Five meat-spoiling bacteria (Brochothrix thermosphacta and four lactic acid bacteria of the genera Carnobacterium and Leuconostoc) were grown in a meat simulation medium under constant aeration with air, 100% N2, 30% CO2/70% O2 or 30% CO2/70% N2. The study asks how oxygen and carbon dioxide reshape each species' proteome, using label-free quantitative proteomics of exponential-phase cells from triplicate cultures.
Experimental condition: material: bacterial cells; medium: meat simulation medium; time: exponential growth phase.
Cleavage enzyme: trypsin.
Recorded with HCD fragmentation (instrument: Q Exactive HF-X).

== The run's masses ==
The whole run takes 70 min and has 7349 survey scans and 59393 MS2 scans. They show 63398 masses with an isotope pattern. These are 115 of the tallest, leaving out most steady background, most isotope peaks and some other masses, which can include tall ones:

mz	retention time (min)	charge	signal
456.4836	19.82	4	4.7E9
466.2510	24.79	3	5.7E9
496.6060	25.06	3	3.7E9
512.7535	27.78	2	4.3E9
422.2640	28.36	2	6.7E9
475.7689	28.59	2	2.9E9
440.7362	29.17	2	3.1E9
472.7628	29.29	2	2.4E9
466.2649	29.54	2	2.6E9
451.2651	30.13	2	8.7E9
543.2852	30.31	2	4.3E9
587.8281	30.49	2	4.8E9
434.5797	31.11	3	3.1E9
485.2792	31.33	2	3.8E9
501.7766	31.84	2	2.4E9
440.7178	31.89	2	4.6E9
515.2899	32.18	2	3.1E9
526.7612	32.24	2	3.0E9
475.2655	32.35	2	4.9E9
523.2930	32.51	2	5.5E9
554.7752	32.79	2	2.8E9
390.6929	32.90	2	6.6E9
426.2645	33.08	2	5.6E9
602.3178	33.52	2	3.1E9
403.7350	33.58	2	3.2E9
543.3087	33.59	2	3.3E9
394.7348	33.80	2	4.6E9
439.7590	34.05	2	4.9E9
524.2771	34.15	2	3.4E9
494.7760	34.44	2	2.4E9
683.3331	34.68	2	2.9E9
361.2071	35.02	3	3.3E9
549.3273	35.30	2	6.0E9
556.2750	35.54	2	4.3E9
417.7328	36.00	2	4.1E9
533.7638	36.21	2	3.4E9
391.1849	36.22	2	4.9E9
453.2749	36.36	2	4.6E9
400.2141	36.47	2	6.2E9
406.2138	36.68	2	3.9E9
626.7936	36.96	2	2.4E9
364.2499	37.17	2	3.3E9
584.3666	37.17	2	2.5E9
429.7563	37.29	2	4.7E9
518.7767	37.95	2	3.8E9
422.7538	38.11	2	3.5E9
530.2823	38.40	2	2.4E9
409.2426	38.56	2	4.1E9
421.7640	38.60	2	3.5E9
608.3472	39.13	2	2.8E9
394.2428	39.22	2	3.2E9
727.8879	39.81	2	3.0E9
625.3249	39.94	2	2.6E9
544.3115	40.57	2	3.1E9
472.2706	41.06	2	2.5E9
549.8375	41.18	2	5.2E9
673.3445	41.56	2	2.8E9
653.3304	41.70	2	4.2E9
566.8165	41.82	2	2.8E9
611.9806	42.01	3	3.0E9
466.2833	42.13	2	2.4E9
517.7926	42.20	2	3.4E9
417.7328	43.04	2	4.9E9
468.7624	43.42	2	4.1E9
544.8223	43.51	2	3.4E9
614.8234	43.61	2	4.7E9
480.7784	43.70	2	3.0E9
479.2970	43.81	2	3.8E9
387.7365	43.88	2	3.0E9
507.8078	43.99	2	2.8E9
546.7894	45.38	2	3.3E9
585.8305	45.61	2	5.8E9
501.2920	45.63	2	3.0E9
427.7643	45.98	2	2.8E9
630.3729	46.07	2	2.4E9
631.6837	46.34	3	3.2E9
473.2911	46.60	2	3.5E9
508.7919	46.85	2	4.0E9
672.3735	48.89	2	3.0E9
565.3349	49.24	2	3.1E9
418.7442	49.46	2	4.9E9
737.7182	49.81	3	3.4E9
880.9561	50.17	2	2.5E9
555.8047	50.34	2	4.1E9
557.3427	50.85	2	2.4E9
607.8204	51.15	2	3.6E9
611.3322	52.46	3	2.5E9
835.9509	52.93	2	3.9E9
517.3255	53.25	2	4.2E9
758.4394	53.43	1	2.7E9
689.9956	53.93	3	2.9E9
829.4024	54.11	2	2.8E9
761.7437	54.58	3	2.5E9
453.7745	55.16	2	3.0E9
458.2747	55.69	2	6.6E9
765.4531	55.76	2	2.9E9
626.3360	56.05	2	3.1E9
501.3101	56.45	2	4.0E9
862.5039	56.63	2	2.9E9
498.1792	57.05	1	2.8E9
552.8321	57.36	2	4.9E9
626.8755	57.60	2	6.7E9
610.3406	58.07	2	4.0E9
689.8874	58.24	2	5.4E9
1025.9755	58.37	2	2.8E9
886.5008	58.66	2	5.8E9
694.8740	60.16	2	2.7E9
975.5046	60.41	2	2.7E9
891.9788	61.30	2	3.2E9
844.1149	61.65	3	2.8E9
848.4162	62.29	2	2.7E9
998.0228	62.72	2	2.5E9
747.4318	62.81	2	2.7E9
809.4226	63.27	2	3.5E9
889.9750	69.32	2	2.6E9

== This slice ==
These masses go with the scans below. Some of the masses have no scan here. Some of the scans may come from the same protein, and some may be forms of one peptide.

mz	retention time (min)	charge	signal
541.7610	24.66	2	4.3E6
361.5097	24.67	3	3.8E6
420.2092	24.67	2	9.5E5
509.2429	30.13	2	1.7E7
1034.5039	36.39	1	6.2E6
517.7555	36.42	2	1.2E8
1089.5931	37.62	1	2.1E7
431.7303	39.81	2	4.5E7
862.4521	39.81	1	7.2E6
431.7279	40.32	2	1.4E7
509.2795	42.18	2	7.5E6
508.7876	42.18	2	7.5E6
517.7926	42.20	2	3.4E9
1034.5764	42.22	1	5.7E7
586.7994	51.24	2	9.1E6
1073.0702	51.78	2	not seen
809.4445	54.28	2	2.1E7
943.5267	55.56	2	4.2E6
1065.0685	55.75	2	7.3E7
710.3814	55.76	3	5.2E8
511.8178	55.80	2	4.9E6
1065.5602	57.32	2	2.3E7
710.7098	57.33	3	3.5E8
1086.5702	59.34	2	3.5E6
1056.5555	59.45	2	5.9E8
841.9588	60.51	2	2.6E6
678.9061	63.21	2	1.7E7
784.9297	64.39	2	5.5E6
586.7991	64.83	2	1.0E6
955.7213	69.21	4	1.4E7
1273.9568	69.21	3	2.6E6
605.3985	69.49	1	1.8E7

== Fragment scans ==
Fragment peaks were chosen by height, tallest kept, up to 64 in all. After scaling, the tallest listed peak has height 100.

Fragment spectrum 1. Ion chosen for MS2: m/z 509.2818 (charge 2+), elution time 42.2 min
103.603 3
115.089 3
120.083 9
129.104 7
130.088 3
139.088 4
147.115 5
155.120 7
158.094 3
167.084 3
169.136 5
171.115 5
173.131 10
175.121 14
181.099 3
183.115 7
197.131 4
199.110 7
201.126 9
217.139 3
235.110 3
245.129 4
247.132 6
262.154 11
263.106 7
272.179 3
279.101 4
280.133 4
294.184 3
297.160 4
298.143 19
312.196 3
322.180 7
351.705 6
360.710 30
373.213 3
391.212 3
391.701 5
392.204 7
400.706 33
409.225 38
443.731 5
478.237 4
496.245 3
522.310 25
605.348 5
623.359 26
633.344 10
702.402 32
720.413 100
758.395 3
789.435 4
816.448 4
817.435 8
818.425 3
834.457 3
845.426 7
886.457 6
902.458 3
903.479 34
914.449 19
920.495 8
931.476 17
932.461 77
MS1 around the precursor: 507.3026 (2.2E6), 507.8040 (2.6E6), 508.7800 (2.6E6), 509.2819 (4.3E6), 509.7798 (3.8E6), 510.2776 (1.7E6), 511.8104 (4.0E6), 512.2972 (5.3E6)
Call: ISN(-17.03)PTIFSR (medium, 75%)
Source protein: Phosphoketolase family protein (C122C_1576, A0A9Q3SWF7), if the peptide is right
Fragment matches: y6 720.413; y3 409.225; y7-17^2 400.706; y6-18 702.402; y6^2 360.710; y5 623.359; y4 522.310; b3 298.143; y1 175.121; y2 262.154; a2 173.131; F immonium 120.083; b2 201.126; y7 817.435; int PT 199.110; b2-18 183.115; y6-18^2 351.705; y8-18 886.457; y8-18^2 443.731; int PT-28 171.115; y5-18 605.348; y2-17 245.129; b3-18 280.133; b5-18 478.237; b5 496.245; y3-18 391.212; int PT-18 181.099; int PTI-18 294.184; int FS 235.110; int PTI 312.196; y1-17 158.094

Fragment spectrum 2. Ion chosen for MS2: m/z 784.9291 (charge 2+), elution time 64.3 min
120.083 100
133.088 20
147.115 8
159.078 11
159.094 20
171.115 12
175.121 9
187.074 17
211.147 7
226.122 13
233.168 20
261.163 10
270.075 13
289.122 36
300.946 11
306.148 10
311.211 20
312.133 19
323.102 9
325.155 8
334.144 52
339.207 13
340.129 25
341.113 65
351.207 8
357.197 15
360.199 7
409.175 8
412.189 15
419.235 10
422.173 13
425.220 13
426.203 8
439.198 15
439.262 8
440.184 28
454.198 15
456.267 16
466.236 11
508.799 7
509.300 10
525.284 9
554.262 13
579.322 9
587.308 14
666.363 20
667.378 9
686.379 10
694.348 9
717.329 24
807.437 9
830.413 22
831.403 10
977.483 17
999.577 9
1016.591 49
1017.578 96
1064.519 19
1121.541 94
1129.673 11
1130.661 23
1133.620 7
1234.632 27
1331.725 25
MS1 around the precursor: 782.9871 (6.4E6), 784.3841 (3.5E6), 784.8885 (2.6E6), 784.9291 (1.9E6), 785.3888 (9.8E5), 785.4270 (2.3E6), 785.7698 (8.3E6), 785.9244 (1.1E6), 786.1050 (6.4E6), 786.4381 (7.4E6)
Call: N(-17.03)DGAVLPILDLNGFK (low, 40%)
Source protein: Phosphoketolase family protein (C122C_1576, A0A9Q3SWF7), if the peptide is right
Fragment matches: F immonium 120.083; b4 341.113; y9 1016.591; b5 440.184; a5 412.189; b5-18 422.173; b3 270.075; y10 1129.673; b4-18 323.102; y3 351.207; int PILD 439.262; y1 147.115; y9^2 508.799

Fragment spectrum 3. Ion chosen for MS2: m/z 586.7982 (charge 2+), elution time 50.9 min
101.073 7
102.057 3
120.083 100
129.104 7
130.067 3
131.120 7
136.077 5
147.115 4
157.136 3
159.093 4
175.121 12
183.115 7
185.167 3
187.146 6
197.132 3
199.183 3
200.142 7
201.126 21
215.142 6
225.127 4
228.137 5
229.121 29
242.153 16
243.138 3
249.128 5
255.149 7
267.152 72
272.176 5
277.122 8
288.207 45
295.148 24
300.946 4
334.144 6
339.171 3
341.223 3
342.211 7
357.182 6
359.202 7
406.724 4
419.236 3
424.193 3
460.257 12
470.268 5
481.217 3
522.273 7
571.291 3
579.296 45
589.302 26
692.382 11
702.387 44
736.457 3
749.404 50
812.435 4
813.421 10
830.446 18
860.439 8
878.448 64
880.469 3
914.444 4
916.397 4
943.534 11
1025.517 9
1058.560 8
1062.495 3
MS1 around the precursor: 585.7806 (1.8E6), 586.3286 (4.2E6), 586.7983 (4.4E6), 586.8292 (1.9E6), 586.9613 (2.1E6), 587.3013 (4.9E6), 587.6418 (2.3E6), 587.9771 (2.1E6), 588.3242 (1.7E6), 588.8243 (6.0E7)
Call: FFEGLGYSPR (high, 99%)
Source protein: Phosphoketolase family protein (C122C_1576, A0A9Q3SWF7)
Fragment matches: F immonium 120.083; a2 267.152; y8 878.448; y7 749.404; y5 579.296; b2 295.148; y1 175.121; y6 692.382; y9 1025.517; int FE 277.122; y8-18 860.439; y4 522.273; y2-17 255.149; int EGLG 357.182; int FEG 334.144; Y immonium 136.077; y2 272.176; int FE-28 249.128; int GLG 228.137; b4 481.217; b3 424.193; E immonium 102.057

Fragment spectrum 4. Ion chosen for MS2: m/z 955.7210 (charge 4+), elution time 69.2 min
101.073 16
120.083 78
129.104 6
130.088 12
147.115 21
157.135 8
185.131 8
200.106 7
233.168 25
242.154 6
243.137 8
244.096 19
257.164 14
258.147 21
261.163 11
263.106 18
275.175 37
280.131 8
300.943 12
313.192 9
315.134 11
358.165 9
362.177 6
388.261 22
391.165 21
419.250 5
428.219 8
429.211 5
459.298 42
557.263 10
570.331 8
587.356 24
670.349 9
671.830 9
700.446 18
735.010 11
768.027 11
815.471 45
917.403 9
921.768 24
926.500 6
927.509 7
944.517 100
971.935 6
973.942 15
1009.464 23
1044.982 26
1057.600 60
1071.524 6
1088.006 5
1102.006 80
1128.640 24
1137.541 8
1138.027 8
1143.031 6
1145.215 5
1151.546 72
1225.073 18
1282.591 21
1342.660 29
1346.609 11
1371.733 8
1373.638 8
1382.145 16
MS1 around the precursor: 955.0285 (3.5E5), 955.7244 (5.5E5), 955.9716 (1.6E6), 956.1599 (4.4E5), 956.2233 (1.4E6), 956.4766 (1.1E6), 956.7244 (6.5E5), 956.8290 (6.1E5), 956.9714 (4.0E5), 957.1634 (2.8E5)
Call: FIENDDIHDYAAYHELAANVFDQAIEDIQAIQK (high, 99%)
Source protein: Phosphoketolase family protein (C122C_1576, A0A9Q3SWF7)
Fragment matches: y8 944.517; b19^2 1102.006; F immonium 120.083; b20^2 1151.546; y9 1057.600; y7 815.471; y4 459.298; y2 275.175; b18^2 1044.982; a2 233.168; y5 587.356; b24^3 921.768; y10 1128.640; b17^2 1009.464; y3 388.261; y2-17 258.147; b22^2 1282.591; int FDQ 391.165; y1 147.115; int EN 244.096; b21^2 1225.073; y6 700.446; int FD 263.106; Q immonium 101.073; b24^2 1382.145; b16^2 973.942; y2-18 257.164; y1-17 130.088; b19^3 735.010; b23^2 1346.609; b20^3 768.027; int DQA 315.134; b2 261.163; int QAI 313.192; b15^2 917.403; int IED 358.165; y12 1371.733; y5-17 570.331; int LA 185.131; int IE 243.137; int DQAI 428.219; int LA-28 157.135; b24-17^2 1373.638; y8-18 isotope 927.509; int QA 200.106; y8-18 926.500; b20-17^2 1143.031; int IQ 242.154; int VFD 362.177; y1-18 129.104

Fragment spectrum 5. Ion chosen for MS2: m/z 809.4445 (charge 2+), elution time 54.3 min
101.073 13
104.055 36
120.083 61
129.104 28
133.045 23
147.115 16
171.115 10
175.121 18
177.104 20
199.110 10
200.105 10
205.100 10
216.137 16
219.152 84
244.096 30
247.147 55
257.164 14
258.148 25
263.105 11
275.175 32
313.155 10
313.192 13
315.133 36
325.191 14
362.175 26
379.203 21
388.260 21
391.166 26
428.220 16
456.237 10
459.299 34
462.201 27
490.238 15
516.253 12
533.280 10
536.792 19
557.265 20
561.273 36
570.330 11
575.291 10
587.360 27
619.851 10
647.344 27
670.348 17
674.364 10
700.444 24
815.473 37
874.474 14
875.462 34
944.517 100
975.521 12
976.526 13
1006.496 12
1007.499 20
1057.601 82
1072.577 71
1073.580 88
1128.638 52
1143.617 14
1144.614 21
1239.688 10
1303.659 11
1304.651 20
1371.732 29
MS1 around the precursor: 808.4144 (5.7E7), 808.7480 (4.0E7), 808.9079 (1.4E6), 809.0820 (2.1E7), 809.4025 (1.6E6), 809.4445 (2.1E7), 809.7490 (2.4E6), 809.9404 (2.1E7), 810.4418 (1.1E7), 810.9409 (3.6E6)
Relative to scan 4, this peptide measures about 2201.98 Da lighter. Recurring here: scan 4's y4, y5, y6, y7, y8, y9, y10 and y12.
Call: VFDQAIEDIQAIQK (fairly high, 90%)
Source protein: Phosphoketolase family protein (C122C_1576, A0A9Q3SWF7)
Fragment matches: y8 944.517; a2 219.152; y9 1057.601; F immonium 120.083; b2 247.147; y10 1128.638; y7 815.473; int DQA 315.133; b5 561.273; y4 459.299; y2 275.175; int DQ 244.096; y12 1371.732; y1-18 129.104; y5 587.360; int FDQA 462.201; b3 362.175; int FDQ 391.166; y2-17 258.148; y6 700.444; y3 388.260; int DQAI 428.220; y1 147.115; b4 490.238; y2-18 257.164; int QAI 313.192; Q immonium 101.073; y5-17 570.330; int FD 263.105; a5 533.280; b6 674.364; int QA 200.105; y11-18^2 619.851

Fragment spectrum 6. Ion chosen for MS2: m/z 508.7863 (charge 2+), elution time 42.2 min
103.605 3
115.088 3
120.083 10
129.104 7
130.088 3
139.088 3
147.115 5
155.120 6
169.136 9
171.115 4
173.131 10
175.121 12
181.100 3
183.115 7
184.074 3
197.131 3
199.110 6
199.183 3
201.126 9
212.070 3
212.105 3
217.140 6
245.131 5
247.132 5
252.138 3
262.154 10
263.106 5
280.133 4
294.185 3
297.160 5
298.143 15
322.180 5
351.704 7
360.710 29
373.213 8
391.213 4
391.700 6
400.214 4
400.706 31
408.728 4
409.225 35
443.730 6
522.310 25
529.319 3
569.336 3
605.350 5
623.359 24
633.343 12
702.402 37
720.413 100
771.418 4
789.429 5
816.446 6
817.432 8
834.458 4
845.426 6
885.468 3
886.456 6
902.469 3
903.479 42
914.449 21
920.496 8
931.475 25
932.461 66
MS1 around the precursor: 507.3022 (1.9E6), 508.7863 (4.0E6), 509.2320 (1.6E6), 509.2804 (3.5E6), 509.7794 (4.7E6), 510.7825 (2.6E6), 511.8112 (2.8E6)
Call: IS(-18.01)NPTIFSR (fairly high, 85%)
Source protein: Phosphoketolase family protein (C122C_1576, A0A9Q3SWF7)
Fragment matches: y6 720.413; y8 903.479; y6-18 702.402; y3 409.225; y6^2 360.710; y4 522.310; y5 623.359; y1 175.121; F immonium 120.083; y2 262.154; y7-17 817.432; b2 183.115; y6-18^2 351.704; a2 155.120; y7-18 816.446; y8-17^2 443.730; int PT 199.110; y8-17 886.456; y5-18 605.350; b3 297.160; y2-17 245.131; int PT-28 171.115; y7-18^2 408.728; y7 834.458; y3-18 391.213; b3-17 280.133; int S(-18.01)N 184.074; y8-18 885.468; int PT-18 181.100; int NP 212.105

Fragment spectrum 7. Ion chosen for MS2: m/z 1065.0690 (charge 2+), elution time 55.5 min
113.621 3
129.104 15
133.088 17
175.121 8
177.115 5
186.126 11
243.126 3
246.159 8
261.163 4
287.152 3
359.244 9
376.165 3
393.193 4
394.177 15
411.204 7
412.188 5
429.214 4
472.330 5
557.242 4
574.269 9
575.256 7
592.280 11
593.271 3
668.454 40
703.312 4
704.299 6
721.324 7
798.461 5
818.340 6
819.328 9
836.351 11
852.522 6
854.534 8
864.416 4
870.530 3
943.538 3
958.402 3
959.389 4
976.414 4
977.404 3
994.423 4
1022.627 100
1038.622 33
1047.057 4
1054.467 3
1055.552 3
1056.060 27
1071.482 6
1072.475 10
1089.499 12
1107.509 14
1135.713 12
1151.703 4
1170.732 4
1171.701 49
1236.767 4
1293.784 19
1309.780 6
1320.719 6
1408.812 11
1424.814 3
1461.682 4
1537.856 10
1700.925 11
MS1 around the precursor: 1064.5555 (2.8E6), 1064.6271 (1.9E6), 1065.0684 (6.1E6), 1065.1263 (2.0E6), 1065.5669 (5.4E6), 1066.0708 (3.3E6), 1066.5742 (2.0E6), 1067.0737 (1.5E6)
Call: ENGKYEDGTIPAWPVIIAR (high, 99%)
Source protein: Phosphoketolase family protein (C122C_1576, A0A9Q3SWF7)
Fragment matches: y9 1022.627; y6 668.454; prec-18^2 1056.060; y12 1293.784; b10 1107.509; y10 1135.713; b10-18 1089.499; y13 1408.812; y15 1700.925; b7 836.351; int GK 186.126; b5 592.280; y14 1537.856; b7-17 819.328; y3 359.244; b5-18 574.269; y1 175.121; y7 854.534; y2 246.159; b5-17 575.256; b4-18 411.204; b6 721.324; b7-18 818.340; b6-17 704.299; b4-17 412.188; y4 472.330; y11 1236.767; b6-18 703.312; b4 429.214; b13 1461.682; b9 994.423; b9-18 976.414; b9-17 977.404

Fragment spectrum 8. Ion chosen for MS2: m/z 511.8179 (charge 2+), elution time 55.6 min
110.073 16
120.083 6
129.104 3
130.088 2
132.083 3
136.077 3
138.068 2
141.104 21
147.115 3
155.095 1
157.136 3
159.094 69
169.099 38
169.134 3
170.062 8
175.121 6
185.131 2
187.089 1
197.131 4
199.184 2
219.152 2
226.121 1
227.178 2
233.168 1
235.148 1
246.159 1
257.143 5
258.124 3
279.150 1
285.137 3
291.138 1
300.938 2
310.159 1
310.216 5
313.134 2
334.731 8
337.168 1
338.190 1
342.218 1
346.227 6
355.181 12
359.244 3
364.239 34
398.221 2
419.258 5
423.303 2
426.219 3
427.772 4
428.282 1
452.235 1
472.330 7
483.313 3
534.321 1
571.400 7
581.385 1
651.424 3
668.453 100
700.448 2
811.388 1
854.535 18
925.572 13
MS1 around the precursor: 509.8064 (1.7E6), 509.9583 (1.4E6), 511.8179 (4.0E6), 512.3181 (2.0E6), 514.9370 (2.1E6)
Relative to scan 7, the neutral mass is about 1106.50 Da lighter. The peaks in common include that scan's y1, y2, y3, y4, y6 and y7. Shifted by that mass: scan 7's b13 to 355.181 (b3 here).
Call: PAWPVIIAR (high, 99%)
Source protein: Phosphoketolase family protein (C122C_1576, A0A9Q3SWF7)
Fragment matches: y6 668.453; W immonium 159.094; b2 169.099; a2 141.104; y7 854.535; y8 925.572; b3 355.181; y6^2 334.731; y5 571.400; y4 472.330; y1 175.121; int PVI 310.216; y7-17^2 419.258; y7^2 427.772; int PV 197.131; int IA-28 157.136; int PV-28 169.134; y3 359.244; y6-17 651.424; int II-28 199.184; int II 227.178; int PVII 423.303; int IA 185.131; y2 246.159; b4 452.235; y3-17 342.218; b3-18 337.168

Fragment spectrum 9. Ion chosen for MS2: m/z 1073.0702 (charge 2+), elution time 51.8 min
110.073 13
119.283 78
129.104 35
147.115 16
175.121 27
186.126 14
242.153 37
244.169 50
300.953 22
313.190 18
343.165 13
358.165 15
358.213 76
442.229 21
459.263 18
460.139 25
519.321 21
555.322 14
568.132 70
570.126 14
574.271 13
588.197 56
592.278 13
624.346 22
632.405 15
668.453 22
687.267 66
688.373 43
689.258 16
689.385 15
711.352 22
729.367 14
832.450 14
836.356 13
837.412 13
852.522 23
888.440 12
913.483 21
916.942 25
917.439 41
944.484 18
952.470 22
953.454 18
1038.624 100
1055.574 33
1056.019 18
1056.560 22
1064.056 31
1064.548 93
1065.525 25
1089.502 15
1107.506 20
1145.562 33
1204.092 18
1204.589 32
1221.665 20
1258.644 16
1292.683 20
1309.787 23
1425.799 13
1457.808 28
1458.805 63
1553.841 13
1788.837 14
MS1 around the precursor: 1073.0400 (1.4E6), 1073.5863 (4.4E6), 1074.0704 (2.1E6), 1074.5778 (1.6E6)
Call: ENGKYEDGTIPAW(+15.99)PVIIAR (very low, 35%)
Source protein: Phosphoketolase family protein (C122C_1576, A0A9Q3SWF7), if the peptide is right
Fragment matches: y9 1038.624; prec-17^2 1064.548; prec-18^2 1064.056; y1 175.121; y12 1309.787; y6 668.453; b10 1107.506; b10-18 1089.502; b7 836.356; b15^2 837.412; y14 1553.841; b5 592.278; b5-18 574.271

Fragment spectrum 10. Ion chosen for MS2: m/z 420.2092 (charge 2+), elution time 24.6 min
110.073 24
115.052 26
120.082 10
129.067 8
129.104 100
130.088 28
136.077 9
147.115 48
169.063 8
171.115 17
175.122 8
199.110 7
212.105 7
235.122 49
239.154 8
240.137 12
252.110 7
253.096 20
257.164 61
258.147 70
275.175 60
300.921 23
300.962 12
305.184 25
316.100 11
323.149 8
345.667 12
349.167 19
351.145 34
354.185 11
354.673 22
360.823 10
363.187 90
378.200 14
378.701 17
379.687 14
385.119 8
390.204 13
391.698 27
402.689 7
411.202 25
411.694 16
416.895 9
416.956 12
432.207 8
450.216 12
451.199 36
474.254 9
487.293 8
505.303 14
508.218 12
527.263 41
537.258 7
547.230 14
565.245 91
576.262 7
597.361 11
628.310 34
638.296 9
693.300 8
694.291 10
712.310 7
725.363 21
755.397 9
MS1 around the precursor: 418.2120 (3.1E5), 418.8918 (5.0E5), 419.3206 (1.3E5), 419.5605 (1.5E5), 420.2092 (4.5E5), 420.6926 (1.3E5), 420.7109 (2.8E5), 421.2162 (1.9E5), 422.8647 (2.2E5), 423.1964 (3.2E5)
Call: GGPTHDQK (high, 99%)
Source protein: Phosphoketolase family protein (C122C_1576, A0A9Q3SWF7)
Fragment matches: y1-18 129.104; b6 565.245; y6^2 363.187; y2-17 258.147; y2-18 257.164; y2 275.175; y1 147.115; y4 527.263; int PTHD 451.199; y5 628.310; y1-17 130.088; y7^2 391.698; b2 115.052; prec-18^2 411.202; H immonium 110.073; y6-17^2 354.673; y6 725.363; int HD 253.096; int PT-28 171.115; prec-17^2 411.694; b6-18 547.230; y3 390.204; b5 450.216; y6-18^2 354.185; b7 693.300; b5-18 432.207; int PT 199.110; b3 212.105

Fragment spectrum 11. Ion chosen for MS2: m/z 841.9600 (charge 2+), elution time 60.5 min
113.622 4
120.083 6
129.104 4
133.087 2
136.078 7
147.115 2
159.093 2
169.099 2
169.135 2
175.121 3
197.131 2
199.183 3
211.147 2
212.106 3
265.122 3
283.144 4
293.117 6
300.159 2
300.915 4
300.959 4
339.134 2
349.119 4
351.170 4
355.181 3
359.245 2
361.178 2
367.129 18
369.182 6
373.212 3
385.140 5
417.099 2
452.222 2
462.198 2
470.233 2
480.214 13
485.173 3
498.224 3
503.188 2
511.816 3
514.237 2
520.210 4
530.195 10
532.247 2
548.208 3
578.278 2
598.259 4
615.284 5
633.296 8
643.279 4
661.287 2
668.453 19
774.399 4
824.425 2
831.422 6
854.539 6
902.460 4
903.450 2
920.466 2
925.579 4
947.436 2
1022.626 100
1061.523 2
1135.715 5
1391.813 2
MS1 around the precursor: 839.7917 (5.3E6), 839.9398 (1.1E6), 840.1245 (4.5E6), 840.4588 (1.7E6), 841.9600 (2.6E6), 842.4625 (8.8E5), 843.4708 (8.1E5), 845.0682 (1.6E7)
Call: YED(-18.01)GTIPAWPVIIAR (low, 45%); alternatively YEDGT(-18.01)IPAWPVIIAR (low, 45%)
The fragments leave the site open.
Source protein: Phosphoketolase family protein (C122C_1576, A0A9Q3SWF7)
Fragment matches, assuming the first: y9 1022.626; y6 668.453; b5-18 530.195; a6 633.296; Y immonium 136.078; b2 293.117; y7 854.539; int D(-18.01)GTI 369.182; int ED(-18.01)GT 385.140; y10 1135.715; y8 925.579; a5 520.210; b6-18 643.279; a2 265.122; y1 175.121; int PAW 355.181; y9^2 511.816; b5 548.208; y3 359.245; W immonium 159.093; int PV 197.131; b6 661.287; int IP 211.147; int PV-28 169.135; int PA 169.099

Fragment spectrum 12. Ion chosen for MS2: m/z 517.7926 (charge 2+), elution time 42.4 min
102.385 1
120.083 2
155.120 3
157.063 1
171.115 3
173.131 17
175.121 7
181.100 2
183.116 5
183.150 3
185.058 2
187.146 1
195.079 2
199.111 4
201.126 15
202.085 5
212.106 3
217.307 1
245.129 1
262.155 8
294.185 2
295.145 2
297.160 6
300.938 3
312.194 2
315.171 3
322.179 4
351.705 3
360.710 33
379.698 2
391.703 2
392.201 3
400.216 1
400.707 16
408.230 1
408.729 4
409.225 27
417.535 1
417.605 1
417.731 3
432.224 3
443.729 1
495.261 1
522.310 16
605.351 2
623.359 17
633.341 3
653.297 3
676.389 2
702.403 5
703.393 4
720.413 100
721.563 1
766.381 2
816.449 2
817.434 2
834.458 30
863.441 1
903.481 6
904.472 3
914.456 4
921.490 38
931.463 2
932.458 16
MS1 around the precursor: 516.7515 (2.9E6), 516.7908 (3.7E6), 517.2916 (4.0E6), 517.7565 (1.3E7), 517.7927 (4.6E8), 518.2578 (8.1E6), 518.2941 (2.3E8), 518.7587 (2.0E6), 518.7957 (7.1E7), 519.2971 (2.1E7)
Relative to scan 6, this peptide measures about 18.01 Da heavier. The peaks in common include that scan's y1, y2, y3, y4, y5, y6, y6^2 and y7. Shifted by that mass: that scan's b2 to 201.126, b3 to 315.171, y8 to 921.490.
Call: ISNPTIFSR (high, 99%)
Source protein: Phosphoketolase family protein (C122C_1576, A0A9Q3SWF7)
Fragment matches: y6 720.413; y8 921.490; y6^2 360.710; y7 834.458; y3 409.225; y5 623.359; a2 173.131; y4 522.310; b2 201.126; y2 262.155; y1 175.121; b3-18 297.160; y8-18 903.481; y6-18 702.403; int SN 202.085; b2-18 183.116; y7-18^2 408.729; int PT 199.111; y6-17 703.393; int NP 212.106; y8-17 904.472; y7^2 417.731; int PT-28 171.115; b3 315.171; y3-17 392.201; y6-18^2 351.705; y7-17 817.434; F immonium 120.083; int PT-18 181.100; y5-18 605.351; y7-18 816.449; int PTI-18 294.185; int PTI 312.194; b5-18 495.261; y2-17 245.129

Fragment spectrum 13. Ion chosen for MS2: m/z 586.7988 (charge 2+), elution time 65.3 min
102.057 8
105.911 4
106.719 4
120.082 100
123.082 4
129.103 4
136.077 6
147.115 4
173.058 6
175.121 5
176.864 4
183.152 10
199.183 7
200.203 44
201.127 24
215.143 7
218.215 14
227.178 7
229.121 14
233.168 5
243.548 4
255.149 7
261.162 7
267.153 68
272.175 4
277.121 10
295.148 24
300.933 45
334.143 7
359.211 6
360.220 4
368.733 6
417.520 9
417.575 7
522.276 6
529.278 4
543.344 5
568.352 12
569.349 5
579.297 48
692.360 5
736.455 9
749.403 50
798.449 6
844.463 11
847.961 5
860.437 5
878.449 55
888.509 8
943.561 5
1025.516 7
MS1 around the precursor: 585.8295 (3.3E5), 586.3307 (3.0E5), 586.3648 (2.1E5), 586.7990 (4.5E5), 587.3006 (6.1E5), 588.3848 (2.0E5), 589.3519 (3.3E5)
Same precursor as scan 3, but 14 min later. Shared peaks include scan 3's b2, y1, y2, y4, y5, y7, y8 and y9.
Call: FFEGLGYSPR (high, 99%)
Source protein: Phosphoketolase family protein (C122C_1576, A0A9Q3SWF7)
Fragment matches: F immonium 120.082; a2 267.153; y8 878.449; y7 749.403; y5 579.297; b2 295.148; int FE 277.121; E immonium 102.057; int FEG 334.143; y2-17 255.149; y9 1025.516; y3 359.211; y4 522.276; Y immonium 136.077; y1 175.121; y8-18 860.437; y2 272.175

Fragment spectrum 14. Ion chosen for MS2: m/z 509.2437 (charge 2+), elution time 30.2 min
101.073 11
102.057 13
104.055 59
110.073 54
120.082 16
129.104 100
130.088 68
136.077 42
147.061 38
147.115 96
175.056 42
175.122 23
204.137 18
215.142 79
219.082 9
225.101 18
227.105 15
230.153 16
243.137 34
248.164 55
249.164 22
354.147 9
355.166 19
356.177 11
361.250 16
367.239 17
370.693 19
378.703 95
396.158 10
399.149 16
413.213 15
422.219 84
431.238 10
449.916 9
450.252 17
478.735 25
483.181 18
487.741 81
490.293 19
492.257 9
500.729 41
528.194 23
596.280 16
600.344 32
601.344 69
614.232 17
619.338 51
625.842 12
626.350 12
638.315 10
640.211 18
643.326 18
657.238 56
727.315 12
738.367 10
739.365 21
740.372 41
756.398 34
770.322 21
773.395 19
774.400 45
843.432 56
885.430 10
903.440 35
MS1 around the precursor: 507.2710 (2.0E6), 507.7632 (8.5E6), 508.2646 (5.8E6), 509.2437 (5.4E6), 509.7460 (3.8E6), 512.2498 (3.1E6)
Call: (+43.01)-MSHEEITK (fairly high, 90%)
Source protein: Phosphoketolase family protein (C122C_1576, A0A9Q3SWF7)
Fragment matches: y1-18 129.104; y1 147.115; y6^2 378.703; y7^2 422.219; int IT 215.142; y1-17 130.088; M immonium 104.055; b5 657.238; y7 843.432; y2 248.164; H immonium 110.073; y5 619.338; b1 175.056; prec-17^2 500.729; a1 147.061; int EI 243.137; y6 756.398; b4 528.194; y6-17 739.365; b6 770.322; y4 490.293; int SH 225.101; y2-18 230.153; y3 361.250; b3 399.149; y7-18^2 413.213; E immonium 102.057; int HEE 396.158; int SHE 354.147

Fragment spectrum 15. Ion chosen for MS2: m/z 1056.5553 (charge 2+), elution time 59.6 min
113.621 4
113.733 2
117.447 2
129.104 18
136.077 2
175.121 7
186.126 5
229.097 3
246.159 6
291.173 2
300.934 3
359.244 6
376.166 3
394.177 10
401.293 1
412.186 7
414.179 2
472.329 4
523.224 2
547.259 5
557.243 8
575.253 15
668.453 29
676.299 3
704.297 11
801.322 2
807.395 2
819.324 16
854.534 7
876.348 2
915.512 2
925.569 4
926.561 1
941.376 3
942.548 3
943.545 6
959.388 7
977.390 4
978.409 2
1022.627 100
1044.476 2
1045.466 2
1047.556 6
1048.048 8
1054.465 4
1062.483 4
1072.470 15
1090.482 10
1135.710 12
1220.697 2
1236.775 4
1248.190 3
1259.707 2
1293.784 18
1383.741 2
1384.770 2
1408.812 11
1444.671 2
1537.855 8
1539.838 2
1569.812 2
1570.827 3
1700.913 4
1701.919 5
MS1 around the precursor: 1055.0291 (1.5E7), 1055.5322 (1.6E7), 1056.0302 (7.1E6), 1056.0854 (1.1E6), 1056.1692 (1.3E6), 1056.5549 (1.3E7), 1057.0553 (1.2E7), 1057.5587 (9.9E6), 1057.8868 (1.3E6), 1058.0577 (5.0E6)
Compared with scan 7, the neutral mass is about 17.03 Da lighter. Shared peaks include that scan's y6, y7, y9, y10, y12, y13, y14 and y15. Moved by the same mass: scan 7's b4 to 412.186, b5 to 575.253, b6 to 704.297, b7 to 819.324, b9 to 977.390.
Call: EN(-17.03)GKYEDGTIPAWPVIIAR (medium, 70%)
Source protein: Phosphoketolase family protein (C122C_1576, A0A9Q3SWF7), if the peptide is right
Fragment matches: y9 1022.627; y6 668.453; y12 1293.784; b7 819.324; b10-18 1072.470; b5 575.253; y10 1135.710; b6 704.297; y13 1408.812; b10 1090.482; b4-18 394.177; y14 1537.855; prec-17^2 1048.048; b5-18 557.243; b4 412.186; y1 175.121; b9-18 959.388; y7 854.534; prec-18^2 1047.556; y3 359.244; y2 246.159; y15 isotope 1701.919; a5 547.259; int GK 186.126; y15 1700.913; a10 1062.483; y8 925.569; b9 977.390; y4 472.329; a6 676.299; b8 876.348; Y immonium 136.077

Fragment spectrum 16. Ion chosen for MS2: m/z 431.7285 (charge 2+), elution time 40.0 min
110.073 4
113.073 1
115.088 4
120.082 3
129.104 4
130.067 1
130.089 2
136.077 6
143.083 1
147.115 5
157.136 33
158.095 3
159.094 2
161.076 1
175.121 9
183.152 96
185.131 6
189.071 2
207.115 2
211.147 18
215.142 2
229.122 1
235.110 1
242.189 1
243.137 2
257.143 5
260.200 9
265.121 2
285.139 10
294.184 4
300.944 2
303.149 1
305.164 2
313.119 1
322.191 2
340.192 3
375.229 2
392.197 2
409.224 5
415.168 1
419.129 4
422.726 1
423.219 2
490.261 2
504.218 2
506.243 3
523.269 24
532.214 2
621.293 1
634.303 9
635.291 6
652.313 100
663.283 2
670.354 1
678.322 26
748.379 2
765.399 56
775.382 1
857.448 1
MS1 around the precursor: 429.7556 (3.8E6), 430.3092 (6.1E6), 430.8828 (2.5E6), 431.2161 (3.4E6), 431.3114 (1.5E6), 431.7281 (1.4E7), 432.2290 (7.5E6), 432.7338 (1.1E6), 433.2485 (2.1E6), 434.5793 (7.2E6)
Call: PIENSFR (high, 99%)
Source protein: Phosphoketolase family protein (C122C_1576, A0A9Q3SWF7)
Fragment matches: y5 652.313; a2 183.152; y6 765.399; y4 523.269; b2 211.147; y1 175.121; y5-18 634.303; y5-17 635.291; y3 409.224; y4-17 506.243; b3 340.192; F immonium 120.082; y1-17 158.095; y2-17 305.164; y2 322.191; y6-17 748.379; y3-17 392.197; int SF-28 207.115; int IE 243.137; prec-17^2 423.219; int IE-28 215.142; int SF 235.110; prec-18^2 422.726

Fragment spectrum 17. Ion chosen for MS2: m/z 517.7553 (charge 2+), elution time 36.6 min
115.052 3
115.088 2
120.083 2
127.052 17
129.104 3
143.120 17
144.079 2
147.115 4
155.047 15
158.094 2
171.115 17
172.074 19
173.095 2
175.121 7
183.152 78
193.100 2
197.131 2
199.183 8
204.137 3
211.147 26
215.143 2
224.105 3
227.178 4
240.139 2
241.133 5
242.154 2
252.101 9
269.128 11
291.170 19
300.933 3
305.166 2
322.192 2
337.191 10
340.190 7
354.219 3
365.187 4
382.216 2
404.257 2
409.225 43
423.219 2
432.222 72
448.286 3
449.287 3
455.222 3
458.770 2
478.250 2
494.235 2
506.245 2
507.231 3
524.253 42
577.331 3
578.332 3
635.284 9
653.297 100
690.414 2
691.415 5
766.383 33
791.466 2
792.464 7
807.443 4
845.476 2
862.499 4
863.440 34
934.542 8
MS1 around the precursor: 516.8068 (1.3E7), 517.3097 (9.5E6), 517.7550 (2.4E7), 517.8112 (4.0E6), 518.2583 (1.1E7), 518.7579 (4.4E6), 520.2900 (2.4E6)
Against scan 16, the neutral mass is about 172.05 Da heavier. The peaks in common include that scan's y1, y2 and y3.
Call: GNPIEN(+0.98)SFR (high, 99%)
Source protein: Phosphoketolase family protein (C122C_1576, A0A9Q3SWF7)
Fragment matches: y5 653.297; int PI-28 183.152; y7^2 432.222; y3 409.225; y4 524.253; y7 863.440; y6 766.383; int PI 211.147; b2 172.074; b2-17 155.047; b3 269.128; y5-18 635.284; b3-17 252.101; int PIE 340.190; y1 175.121; a3 241.133; b4-17 365.187; a4 354.219; int PIEN(+0.98) 455.222; y4-17 507.231; y2 322.192; b4 382.216; a2 144.079; y7-18^2 423.219; y4-18 506.245; F immonium 120.083; b5-17 494.235; y2-17 305.166; y1-17 158.094

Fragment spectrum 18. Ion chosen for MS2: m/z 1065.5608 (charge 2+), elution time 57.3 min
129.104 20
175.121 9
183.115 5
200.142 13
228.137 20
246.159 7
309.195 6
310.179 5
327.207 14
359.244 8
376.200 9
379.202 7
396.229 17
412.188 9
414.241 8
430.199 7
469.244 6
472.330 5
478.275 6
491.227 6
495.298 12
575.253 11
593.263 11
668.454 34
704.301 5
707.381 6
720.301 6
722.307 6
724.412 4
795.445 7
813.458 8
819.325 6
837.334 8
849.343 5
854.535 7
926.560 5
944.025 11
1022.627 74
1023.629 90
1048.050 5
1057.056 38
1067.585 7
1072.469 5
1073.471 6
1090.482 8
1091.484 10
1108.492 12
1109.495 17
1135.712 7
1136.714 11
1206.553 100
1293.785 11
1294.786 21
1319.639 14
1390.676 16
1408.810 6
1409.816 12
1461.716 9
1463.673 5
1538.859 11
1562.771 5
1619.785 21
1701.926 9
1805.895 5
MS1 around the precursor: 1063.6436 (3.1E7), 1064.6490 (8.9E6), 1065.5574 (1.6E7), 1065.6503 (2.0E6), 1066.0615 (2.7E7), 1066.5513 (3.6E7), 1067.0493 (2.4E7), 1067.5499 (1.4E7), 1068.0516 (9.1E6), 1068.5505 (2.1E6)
Against scan 7, this peptide measures about 0.98 Da heavier. Recurring here: that scan's y3, y4, y6, y7, y9, y10, y12 and y13. Shifted by that mass: scan 7's b4 to 430.199, b5 to 593.263, b6 to 722.307, b7 to 837.334, b10 to 1108.492.
Call: EN(+0.98)GKYEDGTIPAWPVIIAR (fairly high, 90%)
Source protein: Phosphoketolase family protein (C122C_1576, A0A9Q3SWF7)
Fragment matches: y9 isotope 1023.629; y9 1022.627; y6 668.454; b10 isotope 1109.495; b10 1108.492; b5-18 575.253; b5 593.263; y12 1293.785; b10-18 isotope 1091.484; y1 175.121; b4-18 412.188; b10-18 1090.482; y3 359.244; b7 837.334; y10 1135.712; b4 430.199; y2 246.159; y7 854.535; b7-18 819.325; b6 722.307; y13 1408.810; y4 472.330; b6-18 704.301

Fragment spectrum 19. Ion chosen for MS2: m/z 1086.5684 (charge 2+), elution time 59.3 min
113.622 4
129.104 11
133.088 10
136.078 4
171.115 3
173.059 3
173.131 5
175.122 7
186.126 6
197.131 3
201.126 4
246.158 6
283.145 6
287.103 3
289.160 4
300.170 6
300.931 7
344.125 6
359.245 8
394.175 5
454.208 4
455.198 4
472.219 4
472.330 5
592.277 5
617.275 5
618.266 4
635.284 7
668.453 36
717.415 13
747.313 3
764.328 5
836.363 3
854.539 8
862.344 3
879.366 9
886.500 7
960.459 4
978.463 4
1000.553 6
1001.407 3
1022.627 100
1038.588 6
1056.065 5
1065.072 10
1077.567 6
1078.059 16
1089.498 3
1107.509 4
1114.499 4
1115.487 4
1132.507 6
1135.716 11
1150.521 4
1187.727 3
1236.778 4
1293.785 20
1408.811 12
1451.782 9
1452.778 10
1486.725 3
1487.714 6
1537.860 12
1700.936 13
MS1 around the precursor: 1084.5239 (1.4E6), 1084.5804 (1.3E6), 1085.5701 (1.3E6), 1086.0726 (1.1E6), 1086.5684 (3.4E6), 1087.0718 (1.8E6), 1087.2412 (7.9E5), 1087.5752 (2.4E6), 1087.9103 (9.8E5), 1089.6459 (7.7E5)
Against scan 7, the neutral mass is about 43.00 Da heavier. Shared peaks include that scan's y7, y9, y10, y11, y12, y13, y14 and y15. Shifted by that mass: scan 7's b4 to 472.219, b5 to 635.284, b6 to 764.328, b7 to 879.366, b10 to 1150.521.
Call: (+43.01)-ENGKYEDGTIPAWPVIIAR (fairly high, 90%)
Source protein: Phosphoketolase family protein (C122C_1576, A0A9Q3SWF7)
Fragment matches: y9 1022.627; y6 668.453; y12 1293.785; prec-17^2 1078.059; y15 1700.936; y14 1537.860; y13 1408.811; y10 1135.716; b7 879.366; y3 359.245; y7 854.539; y1 175.122; b5 635.284; b10-18 1132.507; b3 344.125; y2 246.158; y18^2 1000.553; int NGK 300.170; int GK 186.126; prec-18^2 1077.567; y4 472.330; b6 764.328; b5-18 617.275; b10 1150.521; y11 1236.778; b4-18 454.208; b5-17 618.266; b4 472.219; b4-17 455.198; Y immonium 136.078; b1 173.059; int PV 197.131; b7-17 862.344; b2 287.103; b6-17 747.313

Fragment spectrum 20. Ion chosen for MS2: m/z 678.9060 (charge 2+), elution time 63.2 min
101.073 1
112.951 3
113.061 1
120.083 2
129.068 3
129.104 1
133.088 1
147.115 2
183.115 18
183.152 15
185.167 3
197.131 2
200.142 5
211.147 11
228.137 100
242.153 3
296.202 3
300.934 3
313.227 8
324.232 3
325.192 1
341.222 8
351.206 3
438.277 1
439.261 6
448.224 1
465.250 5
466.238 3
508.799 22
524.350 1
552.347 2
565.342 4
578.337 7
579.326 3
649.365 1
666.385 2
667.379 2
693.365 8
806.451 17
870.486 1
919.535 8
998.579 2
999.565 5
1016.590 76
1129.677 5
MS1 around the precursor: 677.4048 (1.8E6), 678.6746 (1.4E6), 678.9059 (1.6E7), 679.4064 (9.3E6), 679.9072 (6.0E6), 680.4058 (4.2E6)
Call: GAVLPILDLNGFK (high, 99%)
Source protein: Phosphoketolase family protein (C122C_1576, A0A9Q3SWF7)
Fragment matches: b3 228.137; y9 1016.590; y9^2 508.799; y7 806.451; int LP-28 183.152; int LP 211.147; a4 313.227; b4 341.222; y8 919.535; y6 693.365; y5 578.337; int PILD 439.261; y4 465.250; y10 1129.677; a3 200.142; y9-17 999.565; y10^2 565.342; y3 351.206; int LPI 324.232; b2 129.068; int PILDL 552.347; y9-18 998.579; y1 147.115; F immonium 120.083; y4-17 448.224; a2 101.073; y1-18 129.104; b5 438.277

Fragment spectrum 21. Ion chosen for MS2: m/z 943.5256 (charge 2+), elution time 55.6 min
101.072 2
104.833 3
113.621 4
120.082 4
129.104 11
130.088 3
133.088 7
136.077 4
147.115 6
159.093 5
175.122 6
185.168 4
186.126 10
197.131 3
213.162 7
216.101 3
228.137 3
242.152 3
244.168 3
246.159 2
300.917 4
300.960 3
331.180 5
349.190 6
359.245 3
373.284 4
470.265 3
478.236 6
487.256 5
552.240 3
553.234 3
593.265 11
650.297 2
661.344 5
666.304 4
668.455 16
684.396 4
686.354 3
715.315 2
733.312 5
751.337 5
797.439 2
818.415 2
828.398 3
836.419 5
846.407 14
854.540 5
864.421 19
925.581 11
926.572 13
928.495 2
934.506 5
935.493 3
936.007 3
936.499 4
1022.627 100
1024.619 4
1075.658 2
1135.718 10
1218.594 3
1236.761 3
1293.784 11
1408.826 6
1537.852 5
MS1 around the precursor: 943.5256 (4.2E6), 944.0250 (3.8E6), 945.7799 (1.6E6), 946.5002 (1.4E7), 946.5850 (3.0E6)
Compared with scan 7, the neutral mass is about 243.09 Da lighter. The peaks in common include scan 7's y3, y6, y7, y9, y10, y11, y12 and y14. Shifted by that mass: that scan's b4 to 186.126 (b2 here), b5 to 349.190 (b3 here), b6 to 478.236 (b4 here), b7 to 593.265 (b5 here), b9 to 751.337 (b7 here).
Call: GKYEDGTIPAWPVIIAR (high, 99%)
Source protein: Phosphoketolase family protein (C122C_1576, A0A9Q3SWF7)
Fragment matches: y9 1022.627; b8 864.421; y6 668.455; b8-18 846.407; y8 925.581; y12 1293.784; b5 593.265; b2 186.126; y10 1135.718; int VI 213.162; b3 349.190; b4 478.236; y1 175.122; W immonium 159.093; b3-18 331.180; b7 751.337; y7 854.540; y14 1537.852; Y immonium 136.077; int VI-28 185.168; y11 1236.761; b11 1218.594; y3 359.245; int PV 197.131; y2 246.159

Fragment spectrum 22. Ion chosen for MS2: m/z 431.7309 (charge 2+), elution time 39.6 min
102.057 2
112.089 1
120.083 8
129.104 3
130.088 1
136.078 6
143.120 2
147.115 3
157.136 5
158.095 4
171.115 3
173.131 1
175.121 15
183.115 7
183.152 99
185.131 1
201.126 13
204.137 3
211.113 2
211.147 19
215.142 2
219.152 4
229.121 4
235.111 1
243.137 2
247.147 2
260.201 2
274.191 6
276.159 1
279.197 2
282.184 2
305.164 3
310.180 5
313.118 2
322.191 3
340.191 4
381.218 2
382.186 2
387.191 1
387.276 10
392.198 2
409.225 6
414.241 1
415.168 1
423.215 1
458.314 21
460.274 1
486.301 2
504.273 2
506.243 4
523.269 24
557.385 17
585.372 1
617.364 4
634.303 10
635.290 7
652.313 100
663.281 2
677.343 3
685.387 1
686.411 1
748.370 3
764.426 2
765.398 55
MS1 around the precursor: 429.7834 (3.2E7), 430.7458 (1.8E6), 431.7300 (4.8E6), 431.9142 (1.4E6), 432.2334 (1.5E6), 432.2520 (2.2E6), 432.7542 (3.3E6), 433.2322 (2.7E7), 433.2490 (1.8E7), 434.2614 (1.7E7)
Same precursor as scan 16 and at about the same time. Shared peaks include that scan's b2, b3, y1, y2, y3, y4, y5 and y6.
Call: PIENSFR (high, 99%)
Source protein: Phosphoketolase family protein (C122C_1576, A0A9Q3SWF7)
Fragment matches: y5 652.313; a2 183.152; y6 765.398; y4 523.269; b2 211.147; y1 175.121; y5-18 634.303; F immonium 120.083; y5-17 635.290; y3 409.225; b3 340.191; y1-17 158.095; y4-17 506.243; y2-17 305.164; y2 322.191; y6-17 748.370; y3-17 392.198; int IE 243.137; int IE-28 215.142; E immonium 102.057; R-17 immonium 112.089; int SF 235.111; prec-17^2 423.215

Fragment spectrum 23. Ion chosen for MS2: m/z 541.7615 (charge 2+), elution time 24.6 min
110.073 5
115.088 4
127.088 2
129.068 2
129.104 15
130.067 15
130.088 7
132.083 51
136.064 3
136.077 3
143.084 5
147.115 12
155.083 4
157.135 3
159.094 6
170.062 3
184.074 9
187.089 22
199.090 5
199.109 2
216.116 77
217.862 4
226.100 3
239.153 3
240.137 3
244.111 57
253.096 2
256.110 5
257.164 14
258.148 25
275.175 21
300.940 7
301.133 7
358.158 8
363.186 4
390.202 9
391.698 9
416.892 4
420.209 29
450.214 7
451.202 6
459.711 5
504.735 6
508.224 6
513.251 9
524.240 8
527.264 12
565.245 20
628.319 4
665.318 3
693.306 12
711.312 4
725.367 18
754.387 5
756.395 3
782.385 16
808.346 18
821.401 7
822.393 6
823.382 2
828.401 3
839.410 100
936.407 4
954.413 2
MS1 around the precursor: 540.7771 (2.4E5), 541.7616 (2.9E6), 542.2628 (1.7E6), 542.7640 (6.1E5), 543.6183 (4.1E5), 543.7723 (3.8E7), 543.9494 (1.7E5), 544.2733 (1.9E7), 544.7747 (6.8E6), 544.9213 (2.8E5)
Compared with scan 10, the neutral mass is about 243.10 Da heavier. The two peak together, so the shorter may have broken off the longer in the ion source. The peaks in common include that scan's y1, y2, y3, y4, y6, y6^2 and y7^2. Shifted by that mass: scan 10's b2 to 358.158 (b4 here), b6 to 808.346 (b8 here), b7 to 936.407 (b9 here).
Call: GWGGPTHDQK (high, 99%)
Source protein: Phosphoketolase family protein (C122C_1576, A0A9Q3SWF7)
Fragment matches: y8 839.410; a2 216.116; b2 244.111; y8^2 420.209; y2-17 258.148; y2 275.175; b8 808.346; y6 725.367; y7 782.385; y1-18 129.104; y2-18 257.164; y1 147.115; y4 527.264; y3 390.202; y9^2 513.251; y7^2 391.698; b4 358.158; y1-17 130.088; y8-18 821.401; b3 301.133; W immonium 159.094; y9-17^2 504.735; int PTHD 451.202; H immonium 110.073; y6^2 363.186; b9 936.407; int GP 155.083; b2-18 226.100; int GP-28 127.088; int HD 253.096; int PT 199.109

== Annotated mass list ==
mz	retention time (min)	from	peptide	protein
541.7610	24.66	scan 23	GWGGPTHDQK	Phosphoketolase family protein (A0A9Q3SWF7)
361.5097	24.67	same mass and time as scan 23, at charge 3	GWGGPTHDQK	Phosphoketolase family protein (A0A9Q3SWF7)
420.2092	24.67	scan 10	GGPTHDQK	Phosphoketolase family protein (A0A9Q3SWF7)
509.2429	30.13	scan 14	(+43.01)-MSHEEITK	Phosphoketolase family protein (A0A9Q3SWF7)
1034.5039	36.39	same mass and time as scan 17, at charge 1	GNPIEN(+0.98)SFR	Phosphoketolase family protein (A0A9Q3SWF7)
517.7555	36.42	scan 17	GNPIEN(+0.98)SFR	Phosphoketolase family protein (A0A9Q3SWF7)
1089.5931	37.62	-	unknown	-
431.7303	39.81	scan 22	PIENSFR	Phosphoketolase family protein (A0A9Q3SWF7)
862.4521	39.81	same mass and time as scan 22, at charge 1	PIENSFR	Phosphoketolase family protein (A0A9Q3SWF7)
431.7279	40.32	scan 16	PIENSFR	Phosphoketolase family protein (A0A9Q3SWF7)
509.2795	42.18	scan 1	ISN(-17.03)PTIFSR (uncertain)	Phosphoketolase family protein (A0A9Q3SWF7), if the peptide is right
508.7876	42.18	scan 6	IS(-18.01)NPTIFSR	Phosphoketolase family protein (A0A9Q3SWF7)
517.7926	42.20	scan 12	ISNPTIFSR	Phosphoketolase family protein (A0A9Q3SWF7)
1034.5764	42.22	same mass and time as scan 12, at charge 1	ISNPTIFSR	Phosphoketolase family protein (A0A9Q3SWF7)
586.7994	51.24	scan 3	FFEGLGYSPR	Phosphoketolase family protein (A0A9Q3SWF7)
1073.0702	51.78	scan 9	ENGKYEDGTIPAW(+15.99)PVIIAR (only a guess)	Phosphoketolase family protein (A0A9Q3SWF7), if the peptide is right
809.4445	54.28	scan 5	VFDQAIEDIQAIQK	Phosphoketolase family protein (A0A9Q3SWF7)
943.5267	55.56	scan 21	GKYEDGTIPAWPVIIAR	Phosphoketolase family protein (A0A9Q3SWF7)
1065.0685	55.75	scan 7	ENGKYEDGTIPAWPVIIAR	Phosphoketolase family protein (A0A9Q3SWF7)
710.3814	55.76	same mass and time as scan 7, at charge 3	ENGKYEDGTIPAWPVIIAR	Phosphoketolase family protein (A0A9Q3SWF7)
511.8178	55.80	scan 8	PAWPVIIAR	Phosphoketolase family protein (A0A9Q3SWF7)
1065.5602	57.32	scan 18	EN(+0.98)GKYEDGTIPAWPVIIAR	Phosphoketolase family protein (A0A9Q3SWF7)
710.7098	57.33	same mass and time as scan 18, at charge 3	EN(+0.98)GKYEDGTIPAWPVIIAR	Phosphoketolase family protein (A0A9Q3SWF7)
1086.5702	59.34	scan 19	(+43.01)-ENGKYEDGTIPAWPVIIAR	Phosphoketolase family protein (A0A9Q3SWF7)
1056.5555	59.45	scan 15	EN(-17.03)GKYEDGTIPAWPVIIAR (uncertain)	Phosphoketolase family protein (A0A9Q3SWF7), if the peptide is right
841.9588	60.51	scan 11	YED(-18.01)GTIPAWPVIIAR (site uncertain)	Phosphoketolase family protein (A0A9Q3SWF7)
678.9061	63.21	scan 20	GAVLPILDLNGFK	Phosphoketolase family protein (A0A9Q3SWF7)
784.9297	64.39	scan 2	N(-17.03)DGAVLPILDLNGFK (only a guess)	Phosphoketolase family protein (A0A9Q3SWF7), if the peptide is right
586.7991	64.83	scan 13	FFEGLGYSPR	Phosphoketolase family protein (A0A9Q3SWF7)
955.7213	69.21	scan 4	FIENDDIHDYAAYHELAANVFDQAIEDIQAIQK	Phosphoketolase family protein (A0A9Q3SWF7)
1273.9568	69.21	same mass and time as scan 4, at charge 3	FIENDDIHDYAAYHELAANVFDQAIEDIQAIQK	Phosphoketolase family protein (A0A9Q3SWF7)
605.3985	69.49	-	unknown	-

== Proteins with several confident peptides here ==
- Scans 3, 4, 5, 6, 7, 8, 10, 11, 12, 13, 14, 16, 17, 18, 19, 20, 21, 22 and 23: 14 peptides of Phosphoketolase family protein (C122C_1576, A0A9Q3SWF7). These scans cover residues 197-269, 273-291 and 295-313 of its 817 residues. Scans 1, 2, 9 and 15 may belong here too.